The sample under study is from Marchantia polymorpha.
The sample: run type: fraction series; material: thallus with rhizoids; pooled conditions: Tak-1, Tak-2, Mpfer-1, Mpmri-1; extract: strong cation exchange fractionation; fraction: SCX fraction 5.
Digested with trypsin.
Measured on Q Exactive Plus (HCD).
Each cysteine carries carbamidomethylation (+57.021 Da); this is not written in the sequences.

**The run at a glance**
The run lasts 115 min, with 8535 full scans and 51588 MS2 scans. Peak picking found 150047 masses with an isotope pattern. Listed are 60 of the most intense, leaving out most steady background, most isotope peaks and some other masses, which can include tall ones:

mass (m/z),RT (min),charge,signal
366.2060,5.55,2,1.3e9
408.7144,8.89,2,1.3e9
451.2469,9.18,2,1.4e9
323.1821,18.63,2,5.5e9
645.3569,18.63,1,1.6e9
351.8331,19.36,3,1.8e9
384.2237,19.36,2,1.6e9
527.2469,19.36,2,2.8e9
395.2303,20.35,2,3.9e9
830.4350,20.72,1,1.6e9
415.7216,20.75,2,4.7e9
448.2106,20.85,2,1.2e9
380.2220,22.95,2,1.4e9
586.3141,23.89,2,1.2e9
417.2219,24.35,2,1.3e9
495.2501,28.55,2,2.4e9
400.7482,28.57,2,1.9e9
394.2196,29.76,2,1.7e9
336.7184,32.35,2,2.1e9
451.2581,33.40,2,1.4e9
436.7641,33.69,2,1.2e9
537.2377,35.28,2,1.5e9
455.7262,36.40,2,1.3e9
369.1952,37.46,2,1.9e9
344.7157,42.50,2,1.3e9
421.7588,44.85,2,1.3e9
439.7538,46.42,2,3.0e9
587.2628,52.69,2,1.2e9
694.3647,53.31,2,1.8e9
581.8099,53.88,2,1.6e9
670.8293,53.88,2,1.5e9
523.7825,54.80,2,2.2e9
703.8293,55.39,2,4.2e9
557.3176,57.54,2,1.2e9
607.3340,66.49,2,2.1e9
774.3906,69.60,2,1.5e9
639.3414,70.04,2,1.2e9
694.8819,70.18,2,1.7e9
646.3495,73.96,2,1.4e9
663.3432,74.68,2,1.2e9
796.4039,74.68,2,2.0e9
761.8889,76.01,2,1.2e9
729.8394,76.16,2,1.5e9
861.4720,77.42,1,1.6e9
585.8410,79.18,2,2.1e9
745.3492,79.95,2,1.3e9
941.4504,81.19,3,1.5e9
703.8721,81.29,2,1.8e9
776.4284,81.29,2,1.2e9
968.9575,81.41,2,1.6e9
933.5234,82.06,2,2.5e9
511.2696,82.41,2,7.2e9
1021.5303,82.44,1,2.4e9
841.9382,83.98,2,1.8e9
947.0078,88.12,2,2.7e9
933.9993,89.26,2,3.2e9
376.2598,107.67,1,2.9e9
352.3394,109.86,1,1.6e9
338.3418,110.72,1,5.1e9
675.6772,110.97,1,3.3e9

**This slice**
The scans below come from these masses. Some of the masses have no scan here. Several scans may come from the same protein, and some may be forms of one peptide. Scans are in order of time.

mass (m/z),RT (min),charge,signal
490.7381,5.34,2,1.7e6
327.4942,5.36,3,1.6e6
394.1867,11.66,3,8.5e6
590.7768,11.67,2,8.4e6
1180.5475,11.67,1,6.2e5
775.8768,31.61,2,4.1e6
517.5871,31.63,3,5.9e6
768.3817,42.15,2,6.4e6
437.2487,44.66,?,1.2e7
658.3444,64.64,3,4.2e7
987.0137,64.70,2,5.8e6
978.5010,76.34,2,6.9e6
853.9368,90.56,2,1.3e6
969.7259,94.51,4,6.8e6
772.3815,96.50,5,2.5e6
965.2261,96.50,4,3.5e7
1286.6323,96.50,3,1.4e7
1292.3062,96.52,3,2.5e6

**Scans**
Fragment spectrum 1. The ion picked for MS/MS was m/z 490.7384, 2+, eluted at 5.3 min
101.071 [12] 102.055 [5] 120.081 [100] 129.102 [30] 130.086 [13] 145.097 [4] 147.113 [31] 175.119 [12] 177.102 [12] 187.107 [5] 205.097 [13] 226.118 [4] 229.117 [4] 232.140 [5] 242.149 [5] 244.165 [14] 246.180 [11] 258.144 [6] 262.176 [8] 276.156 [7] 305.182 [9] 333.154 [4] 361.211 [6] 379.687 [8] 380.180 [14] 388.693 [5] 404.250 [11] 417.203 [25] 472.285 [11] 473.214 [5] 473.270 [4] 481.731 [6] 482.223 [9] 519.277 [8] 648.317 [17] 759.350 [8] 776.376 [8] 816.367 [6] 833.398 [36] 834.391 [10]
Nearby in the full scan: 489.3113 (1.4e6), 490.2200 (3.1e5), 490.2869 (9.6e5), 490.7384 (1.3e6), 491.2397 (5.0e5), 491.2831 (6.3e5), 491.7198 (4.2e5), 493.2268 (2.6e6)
Identified fragments: imm(Q) at 101.07, imm(E) at 102.06, imm(F) at 120.08, y1-H2O at 129.10, y1-NH3 at 130.09, y1 at 147.11, a2 at 177.10, b2 at 205.10, y2-H2O at 258.14, y2 at 276.16, b3 at 333.15, y6-H2O++ at 379.69, y6-NH3++ at 380.18, y6++ at 388.69, y3 at 404.25, y7++ at 417.20, p-H2O++ at 481.73, p-NH3++ at 482.22, y4 at 519.28, y5 at 648.32, y6-NH3 at 759.35, y6 at 776.38, y7 at 833.40
Ranked matches:
  FGQEDKEK (confidence 99%)

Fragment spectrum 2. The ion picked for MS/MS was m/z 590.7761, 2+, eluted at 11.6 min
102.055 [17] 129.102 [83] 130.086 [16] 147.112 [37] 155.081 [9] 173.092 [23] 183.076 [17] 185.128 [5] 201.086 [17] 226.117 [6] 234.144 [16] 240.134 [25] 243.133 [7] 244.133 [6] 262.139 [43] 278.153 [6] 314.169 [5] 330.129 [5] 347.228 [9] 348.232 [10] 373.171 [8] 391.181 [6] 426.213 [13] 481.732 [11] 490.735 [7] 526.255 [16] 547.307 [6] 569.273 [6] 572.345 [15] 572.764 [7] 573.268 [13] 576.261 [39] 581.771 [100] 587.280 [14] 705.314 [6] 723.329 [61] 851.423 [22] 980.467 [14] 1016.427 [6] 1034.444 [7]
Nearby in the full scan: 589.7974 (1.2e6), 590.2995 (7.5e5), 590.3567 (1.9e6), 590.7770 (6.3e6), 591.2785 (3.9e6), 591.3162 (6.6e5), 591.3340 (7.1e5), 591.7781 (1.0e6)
Identified fragments: a1 at 102.06, y1-H2O at 129.10, y1-NH3 at 130.09, y1 at 147.11, a2 at 173.09, b2-H2O at 183.08, b2 at 201.09, y2 at 262.14, b3 at 330.13, y3-H2O at 373.17, y3 at 391.18, y7++ at 426.21, y8-H2O++ at 481.73, y8++ at 490.74, y9++ at 526.26, y5 at 576.26, p-H2O++ at 581.77, b5-H2O at 587.28, y6-H2O at 705.31, y6 at 723.33, y7 at 851.42, y8 at 980.47, b9-H2O at 1016.43, b9 at 1034.44
Ranked matches:
  EAEKFGQEDK (confidence 99%)

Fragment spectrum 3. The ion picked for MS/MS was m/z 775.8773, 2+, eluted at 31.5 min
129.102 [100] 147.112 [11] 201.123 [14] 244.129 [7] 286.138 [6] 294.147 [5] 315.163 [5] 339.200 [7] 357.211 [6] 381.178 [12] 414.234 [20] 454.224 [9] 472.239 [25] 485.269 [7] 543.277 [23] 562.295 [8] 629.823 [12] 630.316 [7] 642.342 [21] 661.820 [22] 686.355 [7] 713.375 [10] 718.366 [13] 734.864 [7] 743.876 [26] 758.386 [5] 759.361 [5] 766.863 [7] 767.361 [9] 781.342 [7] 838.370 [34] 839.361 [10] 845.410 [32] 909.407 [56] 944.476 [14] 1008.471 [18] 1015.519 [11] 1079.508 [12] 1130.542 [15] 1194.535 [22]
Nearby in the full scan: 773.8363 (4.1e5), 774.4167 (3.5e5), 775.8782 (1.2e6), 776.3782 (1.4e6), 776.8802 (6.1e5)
Identified fragments: y1-H2O at 129.10, y1 at 147.11, a2 at 201.12, KD internal at 244.13, DAV internal at 286.14, y2 at 294.15, KDA internal at 315.16, b3-H2O at 339.20, b3 at 357.21, y3 at 381.18, KDAV internal at 414.23, b4-H2O at 454.22, b4 at 472.24, b5 at 543.28, y13-CH4SO++ at 629.82, b6 at 642.34, y13++ at 661.82, b7 at 713.38, y14++ at 718.37, p-CH4SO++ at 743.88, p-H2O++ at 766.86, p-NH3++ at 767.36, y7 at 781.34, y8 at 838.37, y9-CH4SO at 845.41, y9 at 909.41, y10-CH4SO at 944.48, y10 at 1008.47, y11 at 1079.51, y12-CH4SO at 1130.54, y12 at 1194.54
Ranked matches:
  DLKDAVAGGNTQSM[Oxidation]K (confidence 99%)

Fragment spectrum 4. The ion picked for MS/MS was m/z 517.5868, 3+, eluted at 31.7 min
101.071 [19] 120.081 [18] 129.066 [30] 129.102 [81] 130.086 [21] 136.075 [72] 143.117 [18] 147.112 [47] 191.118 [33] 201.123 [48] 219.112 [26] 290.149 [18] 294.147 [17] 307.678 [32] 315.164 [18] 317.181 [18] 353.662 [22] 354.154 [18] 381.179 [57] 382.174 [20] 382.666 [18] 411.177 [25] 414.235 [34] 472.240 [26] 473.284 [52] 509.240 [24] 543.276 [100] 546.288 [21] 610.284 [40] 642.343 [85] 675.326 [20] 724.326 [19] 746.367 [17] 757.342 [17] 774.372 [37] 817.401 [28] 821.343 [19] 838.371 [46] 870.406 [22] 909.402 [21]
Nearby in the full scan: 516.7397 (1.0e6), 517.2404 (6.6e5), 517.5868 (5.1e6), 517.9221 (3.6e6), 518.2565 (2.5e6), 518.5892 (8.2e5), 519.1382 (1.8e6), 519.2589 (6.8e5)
Same neutral mass as scan 3, at another charge and at about the same time. Recurring here: that scan's b4, b5, b6, y1, y2, y3, y8 and y9.
Identified fragments: imm(Q) at 101.07, AG internal at 129.07, y1-H2O at 129.10, y1-NH3 at 130.09, y1 at 147.11, a2 at 201.12, y2 at 294.15, KDA internal at 315.16, y3-CH4SO at 317.18, y6-H2O++ at 353.66, y6-NH3++ at 354.15, y3 at 381.18, y7-H2O++ at 382.17, y7-NH3++ at 382.67, y8-NH3++ at 411.18, KDAV internal at 414.24, b4 at 472.24, y4 at 509.24, b5 at 543.28, y5-CH4SO at 546.29, y5 at 610.28, b6 at 642.34, y6 at 724.33, y8-CH4SO at 774.37, y8-NH3 at 821.34, y8 at 838.37, y9 at 909.40
Ranked matches:
  DLKDAVAGGNTQSM[Oxidation]K (confidence 99%)

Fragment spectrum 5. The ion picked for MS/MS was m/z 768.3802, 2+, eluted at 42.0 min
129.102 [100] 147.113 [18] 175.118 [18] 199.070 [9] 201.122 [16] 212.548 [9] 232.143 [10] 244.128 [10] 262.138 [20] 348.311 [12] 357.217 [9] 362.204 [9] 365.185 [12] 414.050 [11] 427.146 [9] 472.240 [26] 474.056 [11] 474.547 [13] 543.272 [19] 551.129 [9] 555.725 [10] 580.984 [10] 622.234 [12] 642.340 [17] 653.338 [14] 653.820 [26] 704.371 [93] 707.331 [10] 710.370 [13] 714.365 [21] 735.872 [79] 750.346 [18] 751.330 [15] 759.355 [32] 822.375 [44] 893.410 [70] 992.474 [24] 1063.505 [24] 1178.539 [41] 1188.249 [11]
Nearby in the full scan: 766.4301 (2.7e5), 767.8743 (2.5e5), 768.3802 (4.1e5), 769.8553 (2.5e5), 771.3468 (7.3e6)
Identified fragments: y1-H2O at 129.10, y1 at 147.11, a2 at 201.12, KD internal at 244.13, b3 at 357.22, y3 at 365.19, b4 at 472.24, b5 at 543.27, b6 at 642.34, y13++ at 653.82, y14++ at 710.37, p-NH3++ at 759.36, y8 at 822.38, y9 at 893.41, y10 at 992.47, y11 at 1063.51, y12 at 1178.54
Ranked matches:
  DLKDAVAGGNTQSMK via the M+1 peak (confidence 99%)

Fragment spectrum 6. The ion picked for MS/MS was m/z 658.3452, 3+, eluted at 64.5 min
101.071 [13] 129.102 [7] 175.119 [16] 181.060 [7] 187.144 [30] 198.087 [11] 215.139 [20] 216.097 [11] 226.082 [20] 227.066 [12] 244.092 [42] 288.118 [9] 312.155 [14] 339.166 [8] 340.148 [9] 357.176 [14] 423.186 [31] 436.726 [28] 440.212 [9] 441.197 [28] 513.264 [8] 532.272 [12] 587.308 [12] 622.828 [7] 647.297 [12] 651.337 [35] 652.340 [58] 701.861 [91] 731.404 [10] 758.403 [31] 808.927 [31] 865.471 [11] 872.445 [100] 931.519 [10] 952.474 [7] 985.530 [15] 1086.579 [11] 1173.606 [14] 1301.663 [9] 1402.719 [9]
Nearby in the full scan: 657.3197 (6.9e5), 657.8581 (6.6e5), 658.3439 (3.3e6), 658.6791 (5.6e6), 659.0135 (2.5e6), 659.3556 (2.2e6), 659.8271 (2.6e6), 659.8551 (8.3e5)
Identified fragments: a1 at 101.07, y1 at 175.12, IT-CO internal at 187.14, IT internal at 215.14, a2 at 216.10, b2-H2O at 226.08, b2-NH3 at 227.07, b2 at 244.09, b3-H2O at 339.17, b3-NH3 at 340.15, b3 at 357.18, y7++ at 436.73, b4-H2O at 440.21, b4-NH3 at 441.20, y4 at 532.27, y10++ at 587.31, y11++ at 622.83, y5 at 647.30, y12++ at 651.34, p-H2O+++ at 652.34, y13++ at 701.86, y14++ at 758.40, y15++ at 808.93, y16++ at 865.47, y7 at 872.45, y8 at 985.53, y9 at 1086.58, y10 at 1173.61, y12 at 1301.66, y13 at 1402.72
Ranked matches:
  QDITITGASTLPKDEVER (confidence 99%)

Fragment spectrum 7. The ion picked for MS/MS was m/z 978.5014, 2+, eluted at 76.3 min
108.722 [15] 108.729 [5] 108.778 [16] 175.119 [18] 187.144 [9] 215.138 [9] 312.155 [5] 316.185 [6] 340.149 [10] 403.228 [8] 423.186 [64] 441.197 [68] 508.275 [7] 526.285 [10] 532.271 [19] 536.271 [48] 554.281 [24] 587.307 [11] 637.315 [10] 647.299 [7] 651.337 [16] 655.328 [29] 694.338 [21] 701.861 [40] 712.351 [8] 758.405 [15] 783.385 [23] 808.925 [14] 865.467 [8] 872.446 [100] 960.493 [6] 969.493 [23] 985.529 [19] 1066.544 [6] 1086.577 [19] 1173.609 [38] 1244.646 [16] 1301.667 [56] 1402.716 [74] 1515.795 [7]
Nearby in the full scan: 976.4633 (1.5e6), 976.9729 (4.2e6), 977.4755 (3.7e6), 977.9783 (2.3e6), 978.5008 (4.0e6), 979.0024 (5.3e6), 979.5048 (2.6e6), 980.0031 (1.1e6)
Relative to scan 6, the neutral mass is about 17.03 Da lighter. Shared peaks include that scan's y10++, y12, y12++, y13, y13++, y14++, y15++ and y16++. Moved by the same mass: scan 6's b3 to 340.15.
Identified fragments: y1 at 175.12, IT-CO internal at 187.14, IT internal at 215.14, a3 at 312.16, TIT internal at 316.19, b3 at 340.15, y3 at 403.23, b4-H2O at 423.19, b4 at 441.20, a5 at 526.29, y4 at 532.27, b5-H2O at 536.27, b5 at 554.28, y10++ at 587.31, b6-H2O at 637.32, y5 at 647.30, y12++ at 651.34, b6 at 655.33, b7-H2O at 694.34, y13++ at 701.86, b7 at 712.35, y14++ at 758.41, b8 at 783.39, y15++ at 808.93, y16++ at 865.47, y7 at 872.45, p-H2O++ at 969.49, y8 at 985.53, b11-H2O at 1066.54, y9 at 1086.58, y10 at 1173.61, y11 at 1244.65, y12 at 1301.67, y13 at 1402.72, y14 at 1515.80
Ranked matches:
  [Gln->pyro-Glu]-QDITITGASTLPKDEVER (confidence 99%)

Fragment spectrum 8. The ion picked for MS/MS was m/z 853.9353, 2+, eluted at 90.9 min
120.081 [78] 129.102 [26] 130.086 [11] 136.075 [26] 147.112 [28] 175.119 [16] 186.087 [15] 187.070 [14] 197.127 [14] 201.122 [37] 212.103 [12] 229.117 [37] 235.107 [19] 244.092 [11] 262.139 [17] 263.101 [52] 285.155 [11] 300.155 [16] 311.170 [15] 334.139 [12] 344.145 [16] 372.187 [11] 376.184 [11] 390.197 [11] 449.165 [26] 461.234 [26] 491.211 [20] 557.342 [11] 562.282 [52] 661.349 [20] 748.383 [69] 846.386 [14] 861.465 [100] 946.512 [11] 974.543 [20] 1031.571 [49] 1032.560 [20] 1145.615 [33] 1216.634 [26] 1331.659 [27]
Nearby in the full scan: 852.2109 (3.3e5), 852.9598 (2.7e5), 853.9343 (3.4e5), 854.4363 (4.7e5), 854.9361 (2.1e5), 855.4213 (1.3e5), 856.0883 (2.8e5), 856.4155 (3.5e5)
Identified fragments: imm(F) at 120.08, y1-H2O at 129.10, y1-NH3 at 130.09, y1 at 147.11, AN internal at 186.09, DA internal at 187.07, LS internal at 201.12, DI internal at 229.12, a2 at 235.11, QD internal at 244.09, y2 at 262.14, b2 at 263.10, NGI internal at 285.16, IDA internal at 300.16, DID internal at 344.15, y3-H2O at 372.19, b3 at 376.18, y3 at 390.20, y4 at 461.23, b4 at 491.21, y5 at 562.28, y6 at 661.35, y7 at 748.38, b8 at 846.39, y8 at 861.47, y9 at 974.54, y10 at 1031.57, y11 at 1145.62, y12 at 1216.63, y13 at 1331.66
Ranked matches:
  FDIDANGILSVTAQDK (confidence 99%)

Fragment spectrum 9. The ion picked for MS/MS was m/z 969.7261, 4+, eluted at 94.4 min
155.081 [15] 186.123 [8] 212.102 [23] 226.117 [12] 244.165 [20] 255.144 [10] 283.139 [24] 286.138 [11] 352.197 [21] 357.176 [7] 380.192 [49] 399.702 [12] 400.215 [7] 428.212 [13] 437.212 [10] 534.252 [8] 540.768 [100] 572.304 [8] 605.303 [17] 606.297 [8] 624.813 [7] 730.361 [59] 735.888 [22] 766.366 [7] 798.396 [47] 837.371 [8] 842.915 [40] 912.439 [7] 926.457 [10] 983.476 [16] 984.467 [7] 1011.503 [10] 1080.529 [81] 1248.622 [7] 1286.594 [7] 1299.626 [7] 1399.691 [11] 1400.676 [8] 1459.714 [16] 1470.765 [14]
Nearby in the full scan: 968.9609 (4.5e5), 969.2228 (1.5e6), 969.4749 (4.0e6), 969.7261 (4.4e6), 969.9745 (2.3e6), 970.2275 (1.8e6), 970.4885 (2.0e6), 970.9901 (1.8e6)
Identified fragments: PG internal at 155.08, PGG internal at 212.10, QP internal at 226.12, y2 at 244.17, QPG internal at 283.14, b3 at 286.14, b4 at 357.18, PGAPG internal at 380.19, y8++ at 399.70, a5 at 400.22, b5 at 428.21, PGAPGG internal at 437.21, y12++ at 540.77, y6 at 572.30, y14++ at 624.81, y17++ at 730.36, b8-NH3 at 766.37, y8 at 798.40, y20++ at 842.92, b9 at 912.44, y10 at 926.46, y11 at 983.48, b10 at 1011.50, y12 at 1080.53, y14 at 1248.62, b12 at 1286.59, b13 at 1399.69, y17 at 1459.71
Ranked matches:
  DGIAALNQEVM[Oxidation]QLGQSLYNQPGAPGGPAPGGAPEGAEAPK via the M+2 peak (confidence 85%)
  none of these (confidence 15%)

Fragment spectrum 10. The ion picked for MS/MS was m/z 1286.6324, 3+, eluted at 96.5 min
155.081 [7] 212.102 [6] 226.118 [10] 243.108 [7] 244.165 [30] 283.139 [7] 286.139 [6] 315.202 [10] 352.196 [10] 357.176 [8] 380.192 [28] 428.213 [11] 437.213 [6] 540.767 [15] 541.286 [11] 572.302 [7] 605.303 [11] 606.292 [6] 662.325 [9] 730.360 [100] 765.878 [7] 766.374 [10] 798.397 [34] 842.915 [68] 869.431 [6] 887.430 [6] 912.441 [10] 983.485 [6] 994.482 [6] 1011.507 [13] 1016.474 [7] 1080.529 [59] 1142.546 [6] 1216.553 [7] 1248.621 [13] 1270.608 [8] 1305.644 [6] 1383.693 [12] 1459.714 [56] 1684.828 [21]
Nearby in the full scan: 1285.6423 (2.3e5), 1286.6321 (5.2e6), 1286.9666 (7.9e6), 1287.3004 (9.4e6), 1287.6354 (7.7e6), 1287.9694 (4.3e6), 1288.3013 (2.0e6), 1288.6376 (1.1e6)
Identified fragments: PG internal at 155.08, PGG internal at 212.10, QP internal at 226.12, NQ internal at 243.11, y2 at 244.17, QPG internal at 283.14, b3 at 286.14, y3 at 315.20, b4 at 357.18, PGAPG internal at 380.19, b5 at 428.21, PGAPGG internal at 437.21, y12++ at 540.77, y6 at 572.30, y17++ at 730.36, y18++ at 765.88, b8-NH3 at 766.37, y8 at 798.40, y20++ at 842.92, y9 at 869.43, b9 at 912.44, y11 at 983.49, b10-NH3 at 994.48, b10 at 1011.51, y12 at 1080.53, b11 at 1142.55, y14 at 1248.62, b12 at 1270.61, y15 at 1305.64, b13 at 1383.69, y17 at 1459.71, y20 at 1684.83
Ranked matches:
  DGIAALNQEVMQLGQSLYNQPGAPGGPAPGGAPEGAEAPK (confidence 99%)

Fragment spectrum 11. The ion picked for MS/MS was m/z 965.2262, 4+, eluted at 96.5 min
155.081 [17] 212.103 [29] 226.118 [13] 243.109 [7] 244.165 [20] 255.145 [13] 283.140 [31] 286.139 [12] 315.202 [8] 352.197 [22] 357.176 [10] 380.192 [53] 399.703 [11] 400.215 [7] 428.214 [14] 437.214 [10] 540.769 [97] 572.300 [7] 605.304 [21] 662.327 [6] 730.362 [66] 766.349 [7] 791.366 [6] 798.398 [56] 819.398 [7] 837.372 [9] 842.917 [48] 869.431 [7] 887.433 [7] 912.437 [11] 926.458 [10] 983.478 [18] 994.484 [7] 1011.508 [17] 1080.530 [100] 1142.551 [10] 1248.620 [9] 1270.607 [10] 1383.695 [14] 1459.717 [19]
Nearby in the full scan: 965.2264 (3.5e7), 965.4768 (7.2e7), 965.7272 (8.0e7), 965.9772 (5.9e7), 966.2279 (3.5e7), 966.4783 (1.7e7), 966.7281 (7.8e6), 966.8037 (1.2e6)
The same neutral mass as scan 10, in a different charge state and at about the same time. Shared peaks include that scan's y9, y11, y12, y12++, y14, y17, y17++ and y20++.
Identified fragments: PG internal at 155.08, PGG internal at 212.10, QP internal at 226.12, NQ internal at 243.11, y2 at 244.17, QPG internal at 283.14, b3 at 286.14, y3 at 315.20, b4 at 357.18, PGAPG internal at 380.19, y8++ at 399.70, b5 at 428.21, PGAPGG internal at 437.21, y12++ at 540.77, y6 at 572.30, y17++ at 730.36, y8 at 798.40, y20++ at 842.92, y9 at 869.43, b9 at 912.44, y10 at 926.46, y11 at 983.48, b10-NH3 at 994.48, b10 at 1011.51, y12 at 1080.53, b11 at 1142.55, y14 at 1248.62, b12 at 1270.61, b13 at 1383.70, y17 at 1459.72
Ranked matches:
  DGIAALNQEVMQLGQSLYNQPGAPGGPAPGGAPEGAEAPK (confidence 90%)

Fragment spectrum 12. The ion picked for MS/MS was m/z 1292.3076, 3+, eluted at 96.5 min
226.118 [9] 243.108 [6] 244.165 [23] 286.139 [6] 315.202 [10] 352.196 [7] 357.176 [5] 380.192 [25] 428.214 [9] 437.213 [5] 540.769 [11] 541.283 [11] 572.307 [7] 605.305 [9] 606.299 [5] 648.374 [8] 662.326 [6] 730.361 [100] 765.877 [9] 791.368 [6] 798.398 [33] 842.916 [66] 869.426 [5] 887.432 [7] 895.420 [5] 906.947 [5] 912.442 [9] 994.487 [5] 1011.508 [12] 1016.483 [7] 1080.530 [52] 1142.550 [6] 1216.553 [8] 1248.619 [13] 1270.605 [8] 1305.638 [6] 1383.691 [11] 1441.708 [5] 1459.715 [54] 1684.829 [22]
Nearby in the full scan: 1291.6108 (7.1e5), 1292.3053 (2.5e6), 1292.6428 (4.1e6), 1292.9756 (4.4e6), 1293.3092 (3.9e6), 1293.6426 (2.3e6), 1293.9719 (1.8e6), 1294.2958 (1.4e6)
Identified fragments: QP internal at 226.12, NQ internal at 243.11, y2 at 244.17, b3 at 286.14, y3 at 315.20, b4 at 357.18, PGAPG internal at 380.19, b5 at 428.21, PGAPGG internal at 437.21, y12++ at 540.77, y6 at 572.31, y17++ at 730.36, y18++ at 765.88, y8 at 798.40, y20++ at 842.92, b9-NH3 at 895.42, y21++ at 906.95, b9 at 912.44, b10-NH3 at 994.49, b10 at 1011.51, y12 at 1080.53, y14 at 1248.62, y15 at 1305.64, y17-H2O at 1441.71, y17 at 1459.72, y20 at 1684.83
Ranked matches:
  DGIAALNQEVM[Oxidation]QLGQSLYNQPGAPGGPAPGGAPEGAEAPK via the M+1 peak (confidence 75%)
  DGIAALNQEVM[Oxidation]QLGQSLYN[Deamidated]QPGAPGGPAPGGAPEGAEAPK (confidence 5%)
  none of these (confidence 20%)
The extra dalton could be deamidation or an isotope peak.

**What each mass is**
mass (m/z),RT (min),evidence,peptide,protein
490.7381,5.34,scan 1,FGQEDKEK,Uncharacterized protein (A0A176WKT2)
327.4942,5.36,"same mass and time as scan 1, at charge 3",FGQEDKEK,Uncharacterized protein (A0A176WKT2)
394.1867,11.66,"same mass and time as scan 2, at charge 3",EAEKFGQEDK,Uncharacterized protein (A0A176WKT2)
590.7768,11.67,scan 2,EAEKFGQEDK,Uncharacterized protein (A0A176WKT2)
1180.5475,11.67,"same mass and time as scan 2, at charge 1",EAEKFGQEDK,Uncharacterized protein (A0A176WKT2)
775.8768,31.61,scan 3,DLKDAVAGGNTQSM[Oxidation]K,Uncharacterized protein (A0A176WKT2)
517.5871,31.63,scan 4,DLKDAVAGGNTQSM[Oxidation]K,Uncharacterized protein (A0A176WKT2)
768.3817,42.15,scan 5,DLKDAVAGGNTQSMK via the M+1 peak,Uncharacterized protein (A0A176WKT2)
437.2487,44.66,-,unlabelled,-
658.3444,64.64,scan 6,QDITITGASTLPKDEVER,Uncharacterized protein (A0A176WKT2)
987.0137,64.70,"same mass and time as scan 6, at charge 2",QDITITGASTLPKDEVER,Uncharacterized protein (A0A176WKT2)
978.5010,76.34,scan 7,[Gln->pyro-Glu]-QDITITGASTLPKDEVER,Uncharacterized protein (A0A176WKT2)
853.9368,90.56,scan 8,FDIDANGILSVTAQDK,Uncharacterized protein (A0A176WKT2)
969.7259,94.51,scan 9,DGIAALNQEVM[Oxidation]QLGQSLYNQPGAPGGPAPGGAPEGAEAPK via the M+2 peak,Uncharacterized protein (A0A176WKT2)
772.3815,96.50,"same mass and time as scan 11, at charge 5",DGIAALNQEVMQLGQSLYNQPGAPGGPAPGGAPEGAEAPK,Uncharacterized protein (A0A176WKT2)
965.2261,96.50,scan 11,DGIAALNQEVMQLGQSLYNQPGAPGGPAPGGAPEGAEAPK,Uncharacterized protein (A0A176WKT2)
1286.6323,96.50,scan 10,DGIAALNQEVMQLGQSLYNQPGAPGGPAPGGAPEGAEAPK,Uncharacterized protein (A0A176WKT2)
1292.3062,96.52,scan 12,DGIAALNQEVM[Oxidation]QLGQSLYNQPGAPGGPAPGGAPEGAEAPK via the M+1 peak (uncertain),"Uncharacterized protein (A0A176WKT2), if the peptide is right"

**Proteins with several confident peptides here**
- Scans 1, 2, 3, 4, 5, 6, 7, 8, 9, 10 and 11: 6 peptides of Uncharacterized protein (AXG93_1409s1230, A0A176WKT2). These scans cover residues 546-561, 567-584, 588-599 and 641-695 of its 711 residues. Scan 12 may belong here too.